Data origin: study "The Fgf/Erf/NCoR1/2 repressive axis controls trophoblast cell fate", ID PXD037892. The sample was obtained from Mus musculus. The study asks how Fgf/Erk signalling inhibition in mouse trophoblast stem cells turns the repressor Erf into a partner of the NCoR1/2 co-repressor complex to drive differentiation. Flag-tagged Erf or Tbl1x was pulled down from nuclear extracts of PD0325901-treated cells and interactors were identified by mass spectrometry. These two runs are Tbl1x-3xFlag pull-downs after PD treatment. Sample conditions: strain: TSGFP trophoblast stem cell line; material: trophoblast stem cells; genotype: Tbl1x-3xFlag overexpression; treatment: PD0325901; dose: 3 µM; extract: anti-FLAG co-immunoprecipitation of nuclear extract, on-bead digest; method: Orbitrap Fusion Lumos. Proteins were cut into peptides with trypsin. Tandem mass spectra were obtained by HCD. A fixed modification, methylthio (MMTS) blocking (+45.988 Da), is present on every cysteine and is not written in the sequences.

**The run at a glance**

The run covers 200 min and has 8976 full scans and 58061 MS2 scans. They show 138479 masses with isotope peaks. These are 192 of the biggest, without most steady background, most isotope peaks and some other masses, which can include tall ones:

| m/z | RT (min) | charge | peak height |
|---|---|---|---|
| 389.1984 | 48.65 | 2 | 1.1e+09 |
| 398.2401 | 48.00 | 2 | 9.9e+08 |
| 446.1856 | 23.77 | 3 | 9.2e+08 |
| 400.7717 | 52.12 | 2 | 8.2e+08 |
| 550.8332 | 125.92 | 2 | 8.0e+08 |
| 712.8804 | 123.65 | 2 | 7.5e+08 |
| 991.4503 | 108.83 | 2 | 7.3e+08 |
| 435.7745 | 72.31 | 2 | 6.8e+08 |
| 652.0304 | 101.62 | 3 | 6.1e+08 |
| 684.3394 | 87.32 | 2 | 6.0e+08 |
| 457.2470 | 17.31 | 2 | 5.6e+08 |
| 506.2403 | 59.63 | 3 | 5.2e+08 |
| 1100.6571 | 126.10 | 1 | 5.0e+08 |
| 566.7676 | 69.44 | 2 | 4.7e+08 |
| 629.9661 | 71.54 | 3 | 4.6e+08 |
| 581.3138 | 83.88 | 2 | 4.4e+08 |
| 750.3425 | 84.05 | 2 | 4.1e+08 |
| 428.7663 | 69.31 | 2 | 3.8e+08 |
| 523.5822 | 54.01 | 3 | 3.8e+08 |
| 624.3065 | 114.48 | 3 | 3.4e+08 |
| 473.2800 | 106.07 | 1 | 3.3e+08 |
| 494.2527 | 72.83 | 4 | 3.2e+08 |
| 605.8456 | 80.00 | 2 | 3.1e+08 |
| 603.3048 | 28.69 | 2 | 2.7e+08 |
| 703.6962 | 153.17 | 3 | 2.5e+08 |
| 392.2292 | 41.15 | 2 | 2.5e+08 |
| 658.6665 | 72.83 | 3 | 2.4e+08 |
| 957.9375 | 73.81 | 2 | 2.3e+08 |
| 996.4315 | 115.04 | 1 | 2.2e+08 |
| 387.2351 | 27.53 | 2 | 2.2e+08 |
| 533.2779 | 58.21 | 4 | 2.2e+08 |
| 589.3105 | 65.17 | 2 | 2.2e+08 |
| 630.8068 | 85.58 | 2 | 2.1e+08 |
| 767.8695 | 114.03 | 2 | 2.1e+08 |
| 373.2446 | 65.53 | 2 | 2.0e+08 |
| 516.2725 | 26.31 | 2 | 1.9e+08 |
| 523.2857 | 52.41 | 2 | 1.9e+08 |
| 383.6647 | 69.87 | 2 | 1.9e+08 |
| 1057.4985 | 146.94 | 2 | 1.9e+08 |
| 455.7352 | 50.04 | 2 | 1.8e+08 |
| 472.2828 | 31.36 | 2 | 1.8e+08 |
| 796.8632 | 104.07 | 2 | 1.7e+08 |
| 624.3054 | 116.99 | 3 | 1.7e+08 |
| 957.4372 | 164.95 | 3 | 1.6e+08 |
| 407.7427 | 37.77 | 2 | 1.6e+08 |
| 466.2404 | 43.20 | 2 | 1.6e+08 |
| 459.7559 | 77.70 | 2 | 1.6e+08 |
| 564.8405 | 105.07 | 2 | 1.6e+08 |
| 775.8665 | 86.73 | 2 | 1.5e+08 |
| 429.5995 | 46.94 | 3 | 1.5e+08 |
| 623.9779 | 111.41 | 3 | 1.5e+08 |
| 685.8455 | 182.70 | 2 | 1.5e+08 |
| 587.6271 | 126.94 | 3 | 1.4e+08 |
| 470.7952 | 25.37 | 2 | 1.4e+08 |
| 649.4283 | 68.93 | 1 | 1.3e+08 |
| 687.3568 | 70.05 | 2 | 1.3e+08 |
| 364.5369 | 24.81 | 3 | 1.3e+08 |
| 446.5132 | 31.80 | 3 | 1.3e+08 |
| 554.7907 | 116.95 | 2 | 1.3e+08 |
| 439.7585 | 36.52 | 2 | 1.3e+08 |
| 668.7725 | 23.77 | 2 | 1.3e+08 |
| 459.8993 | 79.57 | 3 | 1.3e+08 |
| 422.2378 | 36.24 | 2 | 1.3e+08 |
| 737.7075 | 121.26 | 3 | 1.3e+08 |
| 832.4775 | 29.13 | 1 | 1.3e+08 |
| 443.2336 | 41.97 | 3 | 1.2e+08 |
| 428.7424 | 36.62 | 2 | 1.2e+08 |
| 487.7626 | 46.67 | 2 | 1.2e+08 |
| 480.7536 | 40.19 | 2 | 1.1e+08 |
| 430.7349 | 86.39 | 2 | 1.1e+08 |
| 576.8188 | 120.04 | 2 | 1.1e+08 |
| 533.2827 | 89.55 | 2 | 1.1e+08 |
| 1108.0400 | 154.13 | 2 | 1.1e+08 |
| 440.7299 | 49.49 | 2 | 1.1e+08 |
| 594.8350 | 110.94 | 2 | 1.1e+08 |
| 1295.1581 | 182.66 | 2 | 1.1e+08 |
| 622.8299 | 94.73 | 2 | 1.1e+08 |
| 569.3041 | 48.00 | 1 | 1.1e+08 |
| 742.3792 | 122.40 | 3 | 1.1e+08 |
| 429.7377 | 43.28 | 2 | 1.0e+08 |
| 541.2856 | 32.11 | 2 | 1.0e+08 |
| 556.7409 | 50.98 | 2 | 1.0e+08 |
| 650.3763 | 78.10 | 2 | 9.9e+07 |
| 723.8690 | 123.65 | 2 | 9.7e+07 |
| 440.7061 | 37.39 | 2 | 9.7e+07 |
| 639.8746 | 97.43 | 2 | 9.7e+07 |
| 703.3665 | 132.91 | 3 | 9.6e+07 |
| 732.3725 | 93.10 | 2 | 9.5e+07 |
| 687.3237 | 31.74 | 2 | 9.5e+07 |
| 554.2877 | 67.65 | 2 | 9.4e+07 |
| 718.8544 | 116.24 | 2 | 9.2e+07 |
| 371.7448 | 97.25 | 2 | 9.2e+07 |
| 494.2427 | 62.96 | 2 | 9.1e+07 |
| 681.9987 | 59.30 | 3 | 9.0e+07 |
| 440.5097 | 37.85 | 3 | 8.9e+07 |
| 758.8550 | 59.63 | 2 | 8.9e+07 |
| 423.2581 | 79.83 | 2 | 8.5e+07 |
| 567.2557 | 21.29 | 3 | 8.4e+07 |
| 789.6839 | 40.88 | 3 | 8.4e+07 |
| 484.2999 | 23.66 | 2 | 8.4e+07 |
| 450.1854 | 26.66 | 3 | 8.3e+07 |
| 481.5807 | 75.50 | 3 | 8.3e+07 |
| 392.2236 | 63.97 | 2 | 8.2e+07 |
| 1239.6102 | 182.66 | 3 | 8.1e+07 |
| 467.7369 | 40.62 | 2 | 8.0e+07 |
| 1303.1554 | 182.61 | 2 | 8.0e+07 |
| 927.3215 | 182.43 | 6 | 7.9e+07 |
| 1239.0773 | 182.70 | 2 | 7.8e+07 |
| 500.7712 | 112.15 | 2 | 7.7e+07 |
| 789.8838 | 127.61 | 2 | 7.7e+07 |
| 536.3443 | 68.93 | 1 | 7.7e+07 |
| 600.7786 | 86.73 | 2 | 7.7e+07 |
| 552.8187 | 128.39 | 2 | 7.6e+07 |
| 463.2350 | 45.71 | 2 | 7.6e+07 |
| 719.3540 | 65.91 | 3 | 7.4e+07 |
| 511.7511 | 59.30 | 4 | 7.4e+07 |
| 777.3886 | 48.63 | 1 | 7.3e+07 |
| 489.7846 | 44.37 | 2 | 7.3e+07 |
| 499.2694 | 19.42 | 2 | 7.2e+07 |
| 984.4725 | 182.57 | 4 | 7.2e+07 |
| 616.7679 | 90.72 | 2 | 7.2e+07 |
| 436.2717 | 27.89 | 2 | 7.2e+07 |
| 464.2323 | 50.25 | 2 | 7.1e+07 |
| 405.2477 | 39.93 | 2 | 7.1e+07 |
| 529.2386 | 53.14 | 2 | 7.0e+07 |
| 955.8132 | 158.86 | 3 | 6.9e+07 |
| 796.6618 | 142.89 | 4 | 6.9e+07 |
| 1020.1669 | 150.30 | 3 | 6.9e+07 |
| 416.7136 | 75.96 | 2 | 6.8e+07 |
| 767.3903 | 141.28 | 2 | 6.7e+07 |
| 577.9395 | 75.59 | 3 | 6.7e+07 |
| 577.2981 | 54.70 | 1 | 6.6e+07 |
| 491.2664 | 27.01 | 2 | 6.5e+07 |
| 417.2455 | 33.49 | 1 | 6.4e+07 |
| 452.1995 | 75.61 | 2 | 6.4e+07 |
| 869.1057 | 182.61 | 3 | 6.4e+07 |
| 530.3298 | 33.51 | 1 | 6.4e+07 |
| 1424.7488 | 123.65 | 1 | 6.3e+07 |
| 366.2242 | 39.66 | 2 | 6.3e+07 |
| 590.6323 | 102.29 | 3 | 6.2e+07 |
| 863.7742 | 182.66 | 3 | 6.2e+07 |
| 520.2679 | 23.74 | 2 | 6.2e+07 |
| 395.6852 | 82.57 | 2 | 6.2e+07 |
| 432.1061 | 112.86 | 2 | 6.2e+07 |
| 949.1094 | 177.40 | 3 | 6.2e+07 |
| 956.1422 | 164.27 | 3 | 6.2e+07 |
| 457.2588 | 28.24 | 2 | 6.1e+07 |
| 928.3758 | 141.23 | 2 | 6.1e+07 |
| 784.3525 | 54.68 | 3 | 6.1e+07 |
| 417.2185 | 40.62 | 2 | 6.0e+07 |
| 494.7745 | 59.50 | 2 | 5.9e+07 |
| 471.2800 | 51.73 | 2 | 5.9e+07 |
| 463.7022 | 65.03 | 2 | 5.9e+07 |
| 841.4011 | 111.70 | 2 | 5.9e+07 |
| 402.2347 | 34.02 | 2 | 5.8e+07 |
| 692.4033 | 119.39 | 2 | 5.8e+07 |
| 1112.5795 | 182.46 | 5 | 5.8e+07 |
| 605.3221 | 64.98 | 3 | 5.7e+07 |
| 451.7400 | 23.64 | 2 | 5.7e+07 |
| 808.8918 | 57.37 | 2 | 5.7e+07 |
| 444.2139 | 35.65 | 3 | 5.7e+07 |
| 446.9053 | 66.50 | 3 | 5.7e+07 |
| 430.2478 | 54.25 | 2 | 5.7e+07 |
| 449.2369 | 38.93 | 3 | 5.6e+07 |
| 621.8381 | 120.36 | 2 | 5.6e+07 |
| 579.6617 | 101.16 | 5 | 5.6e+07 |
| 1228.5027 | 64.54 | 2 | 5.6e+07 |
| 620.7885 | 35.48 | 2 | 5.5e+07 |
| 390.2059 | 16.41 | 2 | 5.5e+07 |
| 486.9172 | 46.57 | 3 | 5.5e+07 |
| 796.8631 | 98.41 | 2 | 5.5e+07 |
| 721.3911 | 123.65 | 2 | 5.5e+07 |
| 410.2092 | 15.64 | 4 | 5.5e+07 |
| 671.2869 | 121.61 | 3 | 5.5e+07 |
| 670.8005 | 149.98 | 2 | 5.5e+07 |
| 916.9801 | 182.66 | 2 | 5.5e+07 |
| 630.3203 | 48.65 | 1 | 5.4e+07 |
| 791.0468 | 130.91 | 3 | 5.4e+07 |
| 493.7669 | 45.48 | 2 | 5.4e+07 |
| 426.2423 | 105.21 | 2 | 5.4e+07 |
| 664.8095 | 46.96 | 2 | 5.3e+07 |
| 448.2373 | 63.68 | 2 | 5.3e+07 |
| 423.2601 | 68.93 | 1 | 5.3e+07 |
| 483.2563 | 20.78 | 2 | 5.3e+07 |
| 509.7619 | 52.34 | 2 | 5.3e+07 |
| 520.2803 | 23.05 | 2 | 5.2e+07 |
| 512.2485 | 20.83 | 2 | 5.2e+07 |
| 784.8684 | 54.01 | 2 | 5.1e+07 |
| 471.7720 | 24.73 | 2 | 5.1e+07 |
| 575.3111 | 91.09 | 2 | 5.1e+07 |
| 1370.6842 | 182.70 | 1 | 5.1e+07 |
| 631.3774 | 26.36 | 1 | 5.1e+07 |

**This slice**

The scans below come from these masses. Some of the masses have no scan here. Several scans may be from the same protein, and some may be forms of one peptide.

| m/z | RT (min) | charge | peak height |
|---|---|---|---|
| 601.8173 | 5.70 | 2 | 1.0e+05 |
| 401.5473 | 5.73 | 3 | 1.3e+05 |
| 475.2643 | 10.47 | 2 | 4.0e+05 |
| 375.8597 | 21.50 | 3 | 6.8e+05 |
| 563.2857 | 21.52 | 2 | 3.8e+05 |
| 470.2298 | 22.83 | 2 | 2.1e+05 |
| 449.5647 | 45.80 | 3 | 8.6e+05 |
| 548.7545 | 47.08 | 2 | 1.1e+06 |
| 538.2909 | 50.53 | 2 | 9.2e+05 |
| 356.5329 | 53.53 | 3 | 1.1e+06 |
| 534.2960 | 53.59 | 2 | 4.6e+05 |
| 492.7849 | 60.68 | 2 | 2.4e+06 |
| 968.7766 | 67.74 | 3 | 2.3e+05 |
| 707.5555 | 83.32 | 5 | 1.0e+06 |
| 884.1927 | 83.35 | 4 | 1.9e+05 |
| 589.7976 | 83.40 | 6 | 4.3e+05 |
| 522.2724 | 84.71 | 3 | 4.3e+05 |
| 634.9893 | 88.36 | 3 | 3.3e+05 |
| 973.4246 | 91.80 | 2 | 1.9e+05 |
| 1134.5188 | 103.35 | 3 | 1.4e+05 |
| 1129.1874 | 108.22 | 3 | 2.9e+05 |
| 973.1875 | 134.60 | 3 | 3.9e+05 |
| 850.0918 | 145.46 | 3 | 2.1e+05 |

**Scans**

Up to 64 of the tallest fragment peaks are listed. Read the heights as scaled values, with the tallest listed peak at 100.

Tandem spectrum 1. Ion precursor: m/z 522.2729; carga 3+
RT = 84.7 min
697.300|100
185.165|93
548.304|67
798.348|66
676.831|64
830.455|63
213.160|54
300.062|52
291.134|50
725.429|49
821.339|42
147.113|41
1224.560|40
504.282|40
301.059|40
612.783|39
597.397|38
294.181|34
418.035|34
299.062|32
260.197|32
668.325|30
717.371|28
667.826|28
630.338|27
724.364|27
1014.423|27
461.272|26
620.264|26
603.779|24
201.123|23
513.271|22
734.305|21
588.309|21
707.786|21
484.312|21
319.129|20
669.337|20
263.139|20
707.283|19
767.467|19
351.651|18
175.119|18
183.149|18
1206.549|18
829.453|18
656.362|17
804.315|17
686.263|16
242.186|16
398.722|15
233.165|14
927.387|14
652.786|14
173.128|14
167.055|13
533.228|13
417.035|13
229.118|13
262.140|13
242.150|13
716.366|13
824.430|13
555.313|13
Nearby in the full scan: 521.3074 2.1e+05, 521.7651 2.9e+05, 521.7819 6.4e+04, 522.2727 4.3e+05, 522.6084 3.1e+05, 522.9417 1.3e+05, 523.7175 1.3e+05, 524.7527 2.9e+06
Identified fragments: 147.113 (y1), 173.128 (int. LS-28), 185.165 (a2), 201.123 (int. LS), 213.160 (b2), 242.186 (y2-18), 260.197 (y2), 461.272 (y4), 548.304 (y5), 603.779 (y11-18^2), 612.783 (y11^2), 667.826 (y12-18^2), 668.325 (y12-18^2+i), 676.831 (y12^2), 697.300 (y6), 724.364 (y13-18^2), 767.467 (b7), 798.348 (y7), 927.387 (y8), 1014.423 (y9), 1206.549 (y11-18), 1224.560 (y11)
Candidate peptides:
  VLKPLSETCSSNIK | very strong
From: Shugoshin 2A (Sgo2a, Q7TSY8)

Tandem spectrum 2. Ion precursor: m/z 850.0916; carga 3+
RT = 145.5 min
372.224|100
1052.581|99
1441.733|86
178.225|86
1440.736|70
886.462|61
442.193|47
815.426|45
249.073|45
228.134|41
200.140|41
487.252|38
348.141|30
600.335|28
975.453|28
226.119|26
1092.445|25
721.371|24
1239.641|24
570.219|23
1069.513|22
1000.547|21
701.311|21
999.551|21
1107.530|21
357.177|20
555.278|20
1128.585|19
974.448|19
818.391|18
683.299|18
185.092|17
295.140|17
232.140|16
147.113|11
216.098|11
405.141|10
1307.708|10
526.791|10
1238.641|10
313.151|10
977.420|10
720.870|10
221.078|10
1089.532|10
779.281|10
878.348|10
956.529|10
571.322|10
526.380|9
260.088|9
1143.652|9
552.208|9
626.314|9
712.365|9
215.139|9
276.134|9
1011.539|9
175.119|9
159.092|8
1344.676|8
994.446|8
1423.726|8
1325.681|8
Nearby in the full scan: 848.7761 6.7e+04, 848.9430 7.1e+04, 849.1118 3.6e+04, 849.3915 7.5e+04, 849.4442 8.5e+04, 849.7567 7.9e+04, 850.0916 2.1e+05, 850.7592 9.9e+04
Identified fragments: 147.113 (y1), 185.092 (int. PS), 200.140 (a2), 216.098 (int. SQ), 226.119 (int. PQ), 228.134 (b2), 276.134 (int. FQ), 295.140 (int. PSQ-18), 313.151 (int. PSQ), 357.177 (b3), 372.224 (y3), 442.193 (int. PSQE), 487.252 (y4), 555.278 (int. PSQEL), 600.335 (y5), 626.314 (int. PSQELA), 701.311 (b7-18), 720.870 (y13^2), 721.371 (y13^2+i), 815.426 (y7), 886.462 (y8), 977.420 (b9-17), 994.446 (b9), 999.551 (y9), 1000.547 (y9+i), 1107.530 (b10), 1128.585 (y10), 1238.641 (y11-18), 1239.641 (y11-18+i), 1325.681 (y12-18), 1440.736 (y13), 1441.733 (y13+i)
Candidate peptides:
  NLESSTSFQIPSQELASQIDPQK at M+1 | very strong
From: Zinc finger protein 281 (Znf281, Q99LI5)

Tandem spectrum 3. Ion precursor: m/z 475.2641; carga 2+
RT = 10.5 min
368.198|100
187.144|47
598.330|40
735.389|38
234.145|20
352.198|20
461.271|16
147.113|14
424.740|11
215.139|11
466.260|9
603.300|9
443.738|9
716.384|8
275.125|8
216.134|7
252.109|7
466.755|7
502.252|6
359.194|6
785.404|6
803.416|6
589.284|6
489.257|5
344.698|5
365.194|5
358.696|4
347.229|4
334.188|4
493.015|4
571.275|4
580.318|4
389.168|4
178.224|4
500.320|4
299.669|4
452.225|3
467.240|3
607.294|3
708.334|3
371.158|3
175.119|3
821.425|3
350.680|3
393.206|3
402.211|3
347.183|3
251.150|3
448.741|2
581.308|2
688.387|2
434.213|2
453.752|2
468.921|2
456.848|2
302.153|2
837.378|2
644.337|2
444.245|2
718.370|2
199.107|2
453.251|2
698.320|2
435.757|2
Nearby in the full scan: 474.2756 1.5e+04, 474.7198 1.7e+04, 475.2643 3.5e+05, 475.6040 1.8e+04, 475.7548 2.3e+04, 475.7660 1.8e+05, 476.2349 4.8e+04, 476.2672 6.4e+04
Identified fragments: 147.113 (y1), 187.144 (a2), 215.139 (b2), 216.134 (y2-18), 234.145 (y2), 251.150 (int. LH), 252.109 (int. HN), 275.125 (int. HH), 299.669 (y5^2), 302.153 (b5^2), 334.188 (b3-18), 347.229 (y3), 352.198 (b3), 358.696 (b6^2), 359.194 (y6-18^2), 365.194 (int. HNL), 368.198 (y6^2), 389.168 (int. HHN), 393.206 (b7-18^2), 402.211 (b7^2), 424.740 (y7^2), 444.245 (y4-17), 452.225 (int. HNLS), 461.271 (y4), 466.260 (p-18^2), 466.755 (p-17^2), 489.257 (b4), 502.252 (int. LHHN), 580.318 (y5-18), 581.308 (y5-17), 598.330 (y5), 603.300 (b5), 688.387 (a6), 716.384 (b6), 735.389 (y6), 785.404 (b7-18), 803.416 (b7)
Candidate peptides:
  TLHHNLSK | very strong
From: Shugoshin 2A (Sgo2a, Q7TSY8)

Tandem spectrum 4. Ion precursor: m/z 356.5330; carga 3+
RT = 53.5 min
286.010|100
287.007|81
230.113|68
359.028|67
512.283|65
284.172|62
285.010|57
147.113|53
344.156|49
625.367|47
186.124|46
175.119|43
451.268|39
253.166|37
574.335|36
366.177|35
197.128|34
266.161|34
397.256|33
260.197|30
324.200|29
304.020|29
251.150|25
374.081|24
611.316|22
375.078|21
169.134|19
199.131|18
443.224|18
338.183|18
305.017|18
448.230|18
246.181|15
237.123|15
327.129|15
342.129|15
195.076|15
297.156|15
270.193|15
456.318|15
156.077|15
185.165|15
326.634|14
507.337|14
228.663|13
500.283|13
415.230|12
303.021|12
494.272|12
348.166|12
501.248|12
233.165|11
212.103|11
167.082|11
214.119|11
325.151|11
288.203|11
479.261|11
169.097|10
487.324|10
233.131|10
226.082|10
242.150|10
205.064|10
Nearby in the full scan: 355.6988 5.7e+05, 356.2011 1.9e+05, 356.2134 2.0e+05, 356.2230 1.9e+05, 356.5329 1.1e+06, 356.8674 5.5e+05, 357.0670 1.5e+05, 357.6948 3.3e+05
Identified fragments: 147.113 (y1), 199.131 (y3^2), 212.103 (b2-18), 230.113 (b2), 242.150 (y6^3), 266.161 (y2-18), 284.172 (y2), 327.129 (b3-17), 344.156 (b3), 366.177 (int. DLH), 397.256 (y3), 415.230 (a4), 443.224 (b4), 479.261 (int. LDLH), 494.272 (y4-18), 512.283 (y4), 625.367 (y5)
Candidate peptides:
  TQNVLDLHK | very strong
From: Shugoshin 2A (Sgo2a, Q7TSY8)

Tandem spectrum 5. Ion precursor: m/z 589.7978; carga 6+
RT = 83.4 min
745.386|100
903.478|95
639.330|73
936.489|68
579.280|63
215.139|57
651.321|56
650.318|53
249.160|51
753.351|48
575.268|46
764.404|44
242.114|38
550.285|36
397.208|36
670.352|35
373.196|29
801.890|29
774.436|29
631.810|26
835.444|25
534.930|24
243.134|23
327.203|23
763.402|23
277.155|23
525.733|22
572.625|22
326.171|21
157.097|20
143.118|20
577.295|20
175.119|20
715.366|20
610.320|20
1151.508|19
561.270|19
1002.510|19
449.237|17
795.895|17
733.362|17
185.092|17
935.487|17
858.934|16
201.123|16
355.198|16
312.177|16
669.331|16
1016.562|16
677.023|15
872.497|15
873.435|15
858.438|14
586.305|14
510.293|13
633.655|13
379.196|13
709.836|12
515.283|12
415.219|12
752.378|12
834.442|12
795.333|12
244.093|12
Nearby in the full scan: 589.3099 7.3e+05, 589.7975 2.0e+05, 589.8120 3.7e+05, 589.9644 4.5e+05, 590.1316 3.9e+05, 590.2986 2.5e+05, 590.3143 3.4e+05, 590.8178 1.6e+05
Identified fragments: 157.097 (a2), 175.119 (y1), 185.092 (b2), 242.114 (b3), 244.093 (int. GGE), 312.177 (y2), 327.203 (a4), 355.198 (b4), 373.196 (y6^2), 449.237 (y3), 525.733 (b13^2), 534.930 (y13^3), 572.625 (y14^3), 575.268 (b14^2), 577.295 (y4), 610.320 (y15^3), 631.810 (b15^2), 639.330 (y16^3), 669.331 (y11^2), 677.023 (y17^3), 715.366 (y18^3), 733.362 (y12^2), 745.386 (y6), 753.351 (b17^2), 801.890 (y13^2), 858.438 (y14^2), 858.934 (y14^2+i)
Candidate peptides:
  SPGLGGGEGGSHGVIQDLSLLHQHAQQQPAQHHR | very strong
From: Zinc finger protein 281 (Znf281, Q99LI5)
Probably co-isolated: EITALAPSTM[Oxidation]K (2+), giving 243.134 (b2), 415.219 (b4), 579.280 (y5), 650.318 (y6), 763.402 (y7), 834.442 (y8), 935.487 (y9)

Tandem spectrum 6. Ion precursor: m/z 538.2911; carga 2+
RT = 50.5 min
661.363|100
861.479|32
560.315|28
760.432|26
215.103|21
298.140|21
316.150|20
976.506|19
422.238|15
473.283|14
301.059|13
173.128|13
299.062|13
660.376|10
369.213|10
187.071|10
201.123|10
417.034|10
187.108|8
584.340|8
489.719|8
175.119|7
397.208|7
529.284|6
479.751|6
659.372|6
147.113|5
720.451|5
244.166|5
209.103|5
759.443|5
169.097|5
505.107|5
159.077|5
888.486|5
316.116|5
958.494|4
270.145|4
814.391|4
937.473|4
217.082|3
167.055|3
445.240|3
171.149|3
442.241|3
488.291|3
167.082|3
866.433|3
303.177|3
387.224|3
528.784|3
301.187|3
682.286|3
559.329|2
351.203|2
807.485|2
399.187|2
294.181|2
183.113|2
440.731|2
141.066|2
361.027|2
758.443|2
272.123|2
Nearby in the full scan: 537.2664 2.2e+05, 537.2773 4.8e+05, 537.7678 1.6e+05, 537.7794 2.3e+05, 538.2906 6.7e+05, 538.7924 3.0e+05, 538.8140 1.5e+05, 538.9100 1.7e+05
Identified fragments: 173.128 (int. TV-28), 175.119 (y1), 183.113 (int. TV-18), 187.108 (a2), 201.123 (int. TV), 215.103 (b2), 217.082 (int. DT), 298.140 (b3-18), 303.177 (y2), 316.150 (b3), 397.208 (b4-18), 422.238 (y8-18^2), 473.283 (y4), 479.751 (y9-18^2), 529.284 (p-18^2), 560.315 (y5), 661.363 (y6), 760.432 (y7), 861.479 (y8), 958.494 (y9-18), 976.506 (y9)
Candidate peptides:
  VDTVTSGIQR | very strong
From: Shugoshin 2A (Sgo2a, Q7TSY8)

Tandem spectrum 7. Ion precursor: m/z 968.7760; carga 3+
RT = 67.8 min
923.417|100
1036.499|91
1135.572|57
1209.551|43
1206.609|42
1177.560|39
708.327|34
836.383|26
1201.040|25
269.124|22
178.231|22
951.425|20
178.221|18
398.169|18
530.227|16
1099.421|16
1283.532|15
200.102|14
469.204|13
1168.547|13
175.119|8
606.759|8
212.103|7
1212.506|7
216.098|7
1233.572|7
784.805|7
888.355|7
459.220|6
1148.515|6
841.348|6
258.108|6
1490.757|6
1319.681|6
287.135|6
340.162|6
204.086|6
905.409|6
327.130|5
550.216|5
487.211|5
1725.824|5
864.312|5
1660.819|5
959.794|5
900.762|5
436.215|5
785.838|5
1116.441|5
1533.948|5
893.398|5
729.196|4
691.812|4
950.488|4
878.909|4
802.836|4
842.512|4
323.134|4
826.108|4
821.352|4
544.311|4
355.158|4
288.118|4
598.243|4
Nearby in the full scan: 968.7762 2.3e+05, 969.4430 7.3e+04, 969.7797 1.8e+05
Identified fragments: 175.119 (y1), 200.102 (b3), 216.098 (int. SQ), 269.124 (b4-18), 287.135 (b4), 288.118 (int. SAE), 340.162 (b5-18), 355.158 (int. AEPG), 436.215 (y4), 459.220 (a6), 469.204 (b6-18), 487.211 (b6), 708.327 (y7), 784.805 (b17-17^2), 836.383 (y8), 841.348 (b18-17^2), 905.409 (y9-18), 923.417 (y9), 1036.499 (y10), 1135.572 (y11), 1177.560 (y24-64^2), 1201.040 (y24-17^2), 1206.609 (y12), 1209.551 (y24^2), 1319.681 (y13), 1490.757 (y15), 1660.819 (y17-64)
Candidate peptides:
  GAASAEPGSSNHNSM[Oxidation]GNLAVLSQGNTSSSR | strong
From: Zinc finger protein 281 (Znf281, Q99LI5)

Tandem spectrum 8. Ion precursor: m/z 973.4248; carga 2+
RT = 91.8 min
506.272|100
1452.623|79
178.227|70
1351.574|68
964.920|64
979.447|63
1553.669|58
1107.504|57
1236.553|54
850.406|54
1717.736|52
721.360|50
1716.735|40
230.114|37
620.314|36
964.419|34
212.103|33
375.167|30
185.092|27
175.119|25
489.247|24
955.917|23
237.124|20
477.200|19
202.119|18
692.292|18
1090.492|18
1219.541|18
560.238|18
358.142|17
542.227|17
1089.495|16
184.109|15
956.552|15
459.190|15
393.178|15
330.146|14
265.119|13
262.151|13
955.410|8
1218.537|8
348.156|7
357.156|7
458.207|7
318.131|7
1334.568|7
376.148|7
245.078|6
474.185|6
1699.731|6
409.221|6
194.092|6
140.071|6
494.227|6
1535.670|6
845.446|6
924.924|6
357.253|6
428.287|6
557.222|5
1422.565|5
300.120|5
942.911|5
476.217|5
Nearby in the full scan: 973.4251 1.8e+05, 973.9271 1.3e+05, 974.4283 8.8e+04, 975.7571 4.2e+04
Identified fragments: 175.119 (y1), 202.119 (a2), 212.103 (b2-18), 230.114 (b2), 237.124 (int. TY-28), 245.078 (int. DE), 262.151 (y2), 265.119 (int. TY), 300.120 (int. TTD-18), 318.131 (int. TTD), 375.167 (b3-18), 376.148 (b3-17), 393.178 (b3), 409.221 (y3), 474.185 (int. TDEQ), 476.217 (b4-18), 477.200 (b4-17), 489.247 (y4-17), 494.227 (b4), 506.272 (y4), 620.314 (y5), 692.292 (b6-18), 721.360 (y6), 850.406 (y7), 964.419 (p-18^2), 964.920 (p-17^2), 979.447 (y8), 1089.495 (y9-18), 1090.492 (y9-18+i), 1107.504 (y9), 1218.537 (y10-18), 1236.553 (y10), 1351.574 (y11), 1422.565 (b12-18), 1452.623 (y12), 1535.670 (y13-18), 1553.669 (y13), 1716.735 (y14), 1717.736 (y14+i)
Candidate peptides:
  QTYTTDEQEETNPFSR | very strong
From: Shugoshin 2A (Sgo2a, Q7TSY8)

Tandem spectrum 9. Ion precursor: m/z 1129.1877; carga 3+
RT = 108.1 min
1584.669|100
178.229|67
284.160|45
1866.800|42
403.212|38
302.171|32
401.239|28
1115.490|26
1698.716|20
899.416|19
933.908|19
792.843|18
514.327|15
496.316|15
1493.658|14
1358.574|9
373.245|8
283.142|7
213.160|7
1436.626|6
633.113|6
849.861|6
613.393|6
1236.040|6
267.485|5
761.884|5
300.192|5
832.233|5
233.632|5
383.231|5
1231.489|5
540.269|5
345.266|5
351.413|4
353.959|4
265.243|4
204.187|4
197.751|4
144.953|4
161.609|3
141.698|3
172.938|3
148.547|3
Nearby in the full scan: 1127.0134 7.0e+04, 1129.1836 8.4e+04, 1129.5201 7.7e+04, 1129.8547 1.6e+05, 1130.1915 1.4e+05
Identified fragments: 213.160 (int. LV), 283.142 (int. NPA), 284.160 (b3-18), 300.192 (int. SLV), 302.171 (b3), 373.245 (a4), 383.231 (b4-18), 401.239 (b4), 403.212 (y3), 496.316 (b5-18), 514.327 (b5), 540.269 (y4), 613.393 (b6), 792.843 (y14^2), 849.861 (y15^2), 899.416 (y8), 933.908 (y17^2), 1115.490 (y10), 1358.574 (y12), 1436.626 (y27^2), 1584.669 (y14), 1698.716 (y15), 1866.800 (y17)
Candidate peptides:
  TSLVLVDTSSVSDTNPANPENESEGQSSHPMR | strong
From: Shugoshin 2A (Sgo2a, Q7TSY8)

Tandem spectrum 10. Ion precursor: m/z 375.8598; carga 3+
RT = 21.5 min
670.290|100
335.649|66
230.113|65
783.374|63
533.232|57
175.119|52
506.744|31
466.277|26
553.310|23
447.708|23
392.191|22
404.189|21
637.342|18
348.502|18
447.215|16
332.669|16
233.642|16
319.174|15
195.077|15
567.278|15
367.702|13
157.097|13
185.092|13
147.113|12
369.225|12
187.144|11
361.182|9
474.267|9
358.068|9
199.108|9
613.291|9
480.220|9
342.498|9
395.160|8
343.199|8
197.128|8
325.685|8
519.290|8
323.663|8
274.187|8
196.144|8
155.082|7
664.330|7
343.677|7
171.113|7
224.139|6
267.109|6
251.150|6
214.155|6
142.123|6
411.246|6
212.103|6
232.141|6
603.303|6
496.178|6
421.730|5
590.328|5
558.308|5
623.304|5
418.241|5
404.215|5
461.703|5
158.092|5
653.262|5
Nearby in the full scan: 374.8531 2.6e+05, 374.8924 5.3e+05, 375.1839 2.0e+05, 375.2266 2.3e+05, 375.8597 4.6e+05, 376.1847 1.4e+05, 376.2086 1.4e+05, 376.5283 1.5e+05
Identified fragments: 158.092 (y1-17), 175.119 (y1), 187.144 (a2), 197.128 (b2-18), 212.103 (int. TQ-18), 230.113 (int. TQ), 251.150 (int. IH), 267.109 (int. HE), 335.649 (y5^2), 343.199 (b3), 392.191 (y6^2), 404.189 (y3), 447.215 (y7-18^2), 447.708 (y7-17^2), 496.178 (int. HEND), 506.744 (y8^2), 533.232 (y4), 653.262 (y5-17), 670.290 (y5), 783.374 (y6)
Candidate peptides:
  ITQIHENDR | very strong
From: Shugoshin 2A (Sgo2a, Q7TSY8)

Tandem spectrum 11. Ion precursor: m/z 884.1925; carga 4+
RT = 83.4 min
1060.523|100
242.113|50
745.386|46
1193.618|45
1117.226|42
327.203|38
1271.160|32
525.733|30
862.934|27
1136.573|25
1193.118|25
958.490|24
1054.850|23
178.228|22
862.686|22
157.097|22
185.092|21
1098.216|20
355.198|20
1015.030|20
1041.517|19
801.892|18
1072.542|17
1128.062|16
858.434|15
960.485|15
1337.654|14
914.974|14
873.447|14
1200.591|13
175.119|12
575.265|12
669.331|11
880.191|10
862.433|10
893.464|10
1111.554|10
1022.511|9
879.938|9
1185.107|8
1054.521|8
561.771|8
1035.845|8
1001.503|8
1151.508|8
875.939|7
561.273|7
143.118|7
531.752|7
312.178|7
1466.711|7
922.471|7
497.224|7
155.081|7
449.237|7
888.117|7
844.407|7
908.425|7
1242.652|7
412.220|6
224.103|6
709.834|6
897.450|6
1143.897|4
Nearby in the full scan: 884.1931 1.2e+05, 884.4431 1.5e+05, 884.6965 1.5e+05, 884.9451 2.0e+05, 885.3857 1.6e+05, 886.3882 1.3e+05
The same neutral mass as scan 5, at another charge and at about the same time. Recurring here: scan 5's b14^2, y1, y2, y3, y6, y11^2, y13^2 and y14^2.
Identified fragments: 155.081 (int. PG), 157.097 (a2), 175.119 (y1), 185.092 (b2), 224.103 (b3-18), 242.113 (b3), 312.178 (y2), 327.203 (a4), 355.198 (b4), 412.220 (b5), 449.237 (y3), 497.224 (b12^2), 525.733 (b13^2), 575.265 (b14^2), 669.331 (y11^2), 745.386 (y6), 801.892 (y13^2), 844.407 (b19-18^2), 858.434 (y14^2), 862.433 (y33^4), 862.686 (y33^4+i), 862.934 (y33^4+2i), 873.447 (y7), 879.938 (p-17^4), 880.191 (p-17^4+i), 893.464 (y23^3), 914.974 (y15^2), 922.471 (y24^3), 958.490 (y16^2), 960.485 (y26^3), 1001.503 (y8), 1015.030 (y17^2), 1022.511 (y28^3), 1041.517 (y29^3), 1060.523 (y30^3), 1072.542 (y18^2), 1098.216 (y31^3), 1117.226 (y32^3), 1128.062 (y19-17^2), 1136.573 (y19^2), 1193.118 (y20^2), 1193.618 (y20^2+i), 1200.591 (y10), 1242.652 (y21^2), 1271.160 (y22^2), 1337.654 (y11)
Candidate peptides:
  SPGLGGGEGGSHGVIQDLSLLHQHAQQQPAQHHR | very strong
From: Zinc finger protein 281 (Znf281, Q99LI5)

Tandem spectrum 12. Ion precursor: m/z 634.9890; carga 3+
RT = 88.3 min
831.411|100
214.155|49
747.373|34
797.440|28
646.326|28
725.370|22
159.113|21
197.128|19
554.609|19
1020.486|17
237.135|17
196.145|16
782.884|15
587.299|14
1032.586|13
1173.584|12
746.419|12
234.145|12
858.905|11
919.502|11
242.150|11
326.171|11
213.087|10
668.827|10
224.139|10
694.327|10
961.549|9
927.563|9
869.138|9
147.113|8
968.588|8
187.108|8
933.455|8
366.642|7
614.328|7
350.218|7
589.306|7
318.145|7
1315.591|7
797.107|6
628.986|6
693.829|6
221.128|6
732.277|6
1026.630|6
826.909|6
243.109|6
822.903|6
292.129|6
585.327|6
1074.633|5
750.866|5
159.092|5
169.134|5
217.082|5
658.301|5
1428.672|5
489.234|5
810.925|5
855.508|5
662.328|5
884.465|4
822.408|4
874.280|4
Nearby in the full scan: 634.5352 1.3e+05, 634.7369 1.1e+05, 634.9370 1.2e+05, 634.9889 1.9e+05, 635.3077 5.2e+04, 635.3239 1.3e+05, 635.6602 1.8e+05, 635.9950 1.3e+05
Identified fragments: 147.113 (y1), 214.155 (a2), 224.139 (b2-18), 234.145 (y2), 242.150 (b2), 326.171 (int. IPD), 489.234 (int. PDLY), 554.609 (y14^3), 587.299 (y10^2), 628.986 (p-18^3), 668.827 (y11^2), 725.370 (y12^2), 782.884 (y13^2), 822.408 (y14-18^2), 822.903 (y14-17^2), 831.411 (y14^2), 1173.584 (y10), 1428.672 (b12)
Candidate peptides:
  QIPDLYPDRNESQISK | very strong
From: Shugoshin 2A (Sgo2a, Q7TSY8)
Probably co-isolated: HFGENM[Oxidation]VISKPQNLFK (3+), giving 732.277 (b6), 746.419 (y6), 961.549 (y8), 1074.633 (y9)

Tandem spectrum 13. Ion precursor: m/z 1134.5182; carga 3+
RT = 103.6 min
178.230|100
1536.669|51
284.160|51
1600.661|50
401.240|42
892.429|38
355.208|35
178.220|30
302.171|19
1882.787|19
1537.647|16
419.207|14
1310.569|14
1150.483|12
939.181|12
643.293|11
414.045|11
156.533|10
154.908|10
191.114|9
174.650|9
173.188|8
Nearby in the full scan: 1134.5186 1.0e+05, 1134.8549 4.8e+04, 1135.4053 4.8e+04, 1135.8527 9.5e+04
Compared with scan 9, this peptide measures about 15.99 Da heavier. Recurring here: that scan's b3 and b4. Shifted by that mass: that scan's y3 to 419.207, y14 to 1600.661, y17 to 1882.787.
Identified fragments: 284.160 (b3-18), 302.171 (b3), 355.208 (y3-64), 401.240 (b4), 419.207 (y3), 643.293 (y5), 1150.483 (y21^2), 1310.569 (y12-64), 1536.669 (y14-64), 1600.661 (y14), 1882.787 (y17)
Candidate peptides:
  TSLVLVDTSSVSDTNPANPENESEGQSSHPM[Oxidation]R | weak
From: Shugoshin 2A (Sgo2a, Q7TSY8), if the peptide is right

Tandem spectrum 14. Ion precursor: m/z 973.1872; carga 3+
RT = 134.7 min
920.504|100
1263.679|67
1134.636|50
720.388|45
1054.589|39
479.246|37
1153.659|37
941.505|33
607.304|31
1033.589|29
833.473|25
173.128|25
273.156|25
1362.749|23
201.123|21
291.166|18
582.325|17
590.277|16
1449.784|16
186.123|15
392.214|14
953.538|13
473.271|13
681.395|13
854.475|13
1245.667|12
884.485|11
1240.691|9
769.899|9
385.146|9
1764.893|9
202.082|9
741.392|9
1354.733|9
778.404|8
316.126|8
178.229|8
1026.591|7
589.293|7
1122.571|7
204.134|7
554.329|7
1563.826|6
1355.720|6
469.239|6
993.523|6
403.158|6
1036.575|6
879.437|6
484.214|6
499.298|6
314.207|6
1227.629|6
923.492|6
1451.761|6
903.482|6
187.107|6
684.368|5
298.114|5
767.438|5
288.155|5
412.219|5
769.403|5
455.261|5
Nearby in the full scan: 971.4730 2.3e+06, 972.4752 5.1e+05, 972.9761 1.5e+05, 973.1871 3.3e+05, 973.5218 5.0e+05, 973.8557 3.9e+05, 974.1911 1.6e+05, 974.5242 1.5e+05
Identified fragments: 173.128 (a2), 186.123 (y2-18), 187.107 (y2-17), 201.123 (b2), 202.082 (int. SN), 204.134 (y2), 273.156 (y3-18), 288.155 (b3), 291.166 (y3), 298.114 (int. SNN-18), 314.207 (int. ISL), 316.126 (int. SNN), 392.214 (y4), 403.158 (int. SNNS), 412.219 (int. PGGSL), 455.261 (b5-18), 469.239 (int. PGGSLG), 473.271 (b5), 479.246 (y5), 589.293 (y6-18), 590.277 (y6-17), 607.304 (y6), 684.368 (b8), 720.388 (y7), 769.403 (b17-18^2), 769.899 (b17-17^2), 778.404 (b17^2), 833.473 (y8), 884.485 (b10), 903.482 (y9-17), 920.504 (y9), 923.492 (b11-18), 941.505 (b11), 1026.591 (a12), 1033.589 (y10), 1036.575 (b12-18), 1054.589 (b12), 1134.636 (y11), 1153.659 (b13), 1240.691 (b14), 1245.667 (y12-18), 1263.679 (y12), 1354.733 (b15), 1362.749 (y13), 1449.784 (y14), 1451.761 (b16-17), 1563.826 (y15), 1764.893 (y17)
Candidate peptides:
  SLSGKPGGSLGIVSNNSVETISLLQSTSGK | very strong
From: Zinc finger protein 281 (Znf281, Q99LI5)

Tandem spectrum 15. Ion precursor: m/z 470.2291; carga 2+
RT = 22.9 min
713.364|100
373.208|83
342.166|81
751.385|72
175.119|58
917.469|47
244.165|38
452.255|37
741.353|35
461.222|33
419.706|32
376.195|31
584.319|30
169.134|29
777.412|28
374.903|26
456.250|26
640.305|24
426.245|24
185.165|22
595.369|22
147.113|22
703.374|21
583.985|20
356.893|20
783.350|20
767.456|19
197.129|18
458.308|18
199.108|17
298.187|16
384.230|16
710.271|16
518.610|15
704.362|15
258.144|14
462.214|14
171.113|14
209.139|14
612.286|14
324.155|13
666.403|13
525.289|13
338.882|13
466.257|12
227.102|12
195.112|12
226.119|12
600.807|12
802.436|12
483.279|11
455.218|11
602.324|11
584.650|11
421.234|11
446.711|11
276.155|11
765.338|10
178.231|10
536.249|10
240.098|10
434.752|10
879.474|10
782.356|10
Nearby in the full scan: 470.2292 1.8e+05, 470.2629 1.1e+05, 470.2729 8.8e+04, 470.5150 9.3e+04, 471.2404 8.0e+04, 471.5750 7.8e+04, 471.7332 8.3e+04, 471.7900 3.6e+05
Identified fragments: 171.113 (a2), 175.119 (y1), 199.108 (b2), 419.706 (y7^2), 461.222 (p-18^2), 536.249 (y4-17), 640.305 (y5), 741.353 (y6), 765.338 (b7)
Candidate peptides:
  TPTSQSYR | strong
From: Zinc finger protein 281 (Znf281, Q99LI5)

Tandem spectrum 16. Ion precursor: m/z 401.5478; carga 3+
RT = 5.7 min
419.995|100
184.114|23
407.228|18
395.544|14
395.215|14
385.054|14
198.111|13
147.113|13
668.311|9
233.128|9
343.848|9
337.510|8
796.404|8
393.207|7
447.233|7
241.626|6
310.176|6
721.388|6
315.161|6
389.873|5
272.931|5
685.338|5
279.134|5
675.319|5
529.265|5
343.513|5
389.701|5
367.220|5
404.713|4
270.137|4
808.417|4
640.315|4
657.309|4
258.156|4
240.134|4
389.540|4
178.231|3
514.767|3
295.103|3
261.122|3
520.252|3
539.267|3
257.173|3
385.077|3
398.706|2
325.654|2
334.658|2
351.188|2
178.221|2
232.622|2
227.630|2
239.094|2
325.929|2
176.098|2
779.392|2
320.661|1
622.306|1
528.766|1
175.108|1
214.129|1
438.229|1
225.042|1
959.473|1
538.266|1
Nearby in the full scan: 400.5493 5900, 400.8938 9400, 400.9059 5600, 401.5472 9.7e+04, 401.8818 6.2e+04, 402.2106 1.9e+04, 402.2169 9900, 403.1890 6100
Identified fragments: 147.113 (y1), 198.111 (b3^2), 232.622 (b4-18^2), 241.626 (b4^2), 258.156 (b2), 270.137 (b5^2), 310.176 (y2), 325.654 (b6-18^2), 334.658 (b6^2), 367.220 (a3), 389.701 (b7-18^2), 395.215 (b3), 395.544 (p-18^3), 398.706 (b7^2), 404.713 (y7^2), 407.228 (y3), 438.229 (b8-18^2), 447.233 (b8^2), 520.252 (b9-17^2), 528.766 (b9^2), 539.267 (b5), 640.315 (a6), 668.311 (b6), 721.388 (y6), 796.404 (b7), 808.417 (y7)
Candidate peptides:
  RTHSGEKPYK | very strong
From: Zinc finger protein 281 (Znf281, Q99LI5) (or a close relative)

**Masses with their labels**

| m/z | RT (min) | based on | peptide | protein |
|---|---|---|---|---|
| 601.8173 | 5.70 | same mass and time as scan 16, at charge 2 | RTHSGEKPYK | Znf281 (or a close relative) |
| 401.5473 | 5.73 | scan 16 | RTHSGEKPYK | Znf281 (or a close relative) |
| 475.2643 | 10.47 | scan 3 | TLHHNLSK | Sgo2a |
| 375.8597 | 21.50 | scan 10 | ITQIHENDR | Sgo2a |
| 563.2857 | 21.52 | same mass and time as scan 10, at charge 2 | ITQIHENDR | Sgo2a |
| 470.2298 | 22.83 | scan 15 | TPTSQSYR | Znf281 |
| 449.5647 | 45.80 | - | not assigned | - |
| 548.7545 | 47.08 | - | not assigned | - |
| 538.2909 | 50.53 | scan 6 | VDTVTSGIQR | Sgo2a |
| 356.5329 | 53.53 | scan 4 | TQNVLDLHK | Sgo2a |
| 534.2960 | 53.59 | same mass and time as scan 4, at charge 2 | TQNVLDLHK | Sgo2a |
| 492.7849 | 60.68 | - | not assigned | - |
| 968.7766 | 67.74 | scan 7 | GAASAEPGSSNHNSM[Oxidation]GNLAVLSQGNTSSSR | Znf281 |
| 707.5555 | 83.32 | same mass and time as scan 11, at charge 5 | SPGLGGGEGGSHGVIQDLSLLHQHAQQQPAQHHR | Znf281 |
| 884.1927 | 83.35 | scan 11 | SPGLGGGEGGSHGVIQDLSLLHQHAQQQPAQHHR | Znf281 |
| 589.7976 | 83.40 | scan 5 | SPGLGGGEGGSHGVIQDLSLLHQHAQQQPAQHHR | Znf281 |
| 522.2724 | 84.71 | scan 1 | VLKPLSETCSSNIK | Sgo2a |
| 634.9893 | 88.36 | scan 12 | QIPDLYPDRNESQISK | Sgo2a |
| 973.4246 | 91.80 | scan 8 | QTYTTDEQEETNPFSR | Sgo2a |
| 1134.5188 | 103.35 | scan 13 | TSLVLVDTSSVSDTNPANPENESEGQSSHPM[Oxidation]R (uncertain) | Sgo2a, if the peptide is right |
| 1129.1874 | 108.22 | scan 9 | TSLVLVDTSSVSDTNPANPENESEGQSSHPMR | Sgo2a |
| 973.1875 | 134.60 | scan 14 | SLSGKPGGSLGIVSNNSVETISLLQSTSGK | Znf281 |
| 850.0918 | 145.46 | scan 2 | NLESSTSFQIPSQELASQIDPQK at M+1 | Znf281 |

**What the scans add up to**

- Scans 1, 3, 4, 6, 8, 9, 10 and 12: 8 peptides of Shugoshin 2A (Sgo2a, Q7TSY8). These scans cover residues 8-17, 477-492, 509-516, 664-688, 799-807, 1033-1046 and 1112-1143 of its 1164 residues. Scan 13 may belong here too.
- Scans 2, 5, 7, 11, 14, 15 and 16: 6 peptides of Zinc finger protein 281 (Znf281, Q99LI5). These scans cover residues 159-192, 334-343, 371-400, 491-520, 794-816 and 886-893 of its 893 residues. 1 of the peptides could also come from a close relative.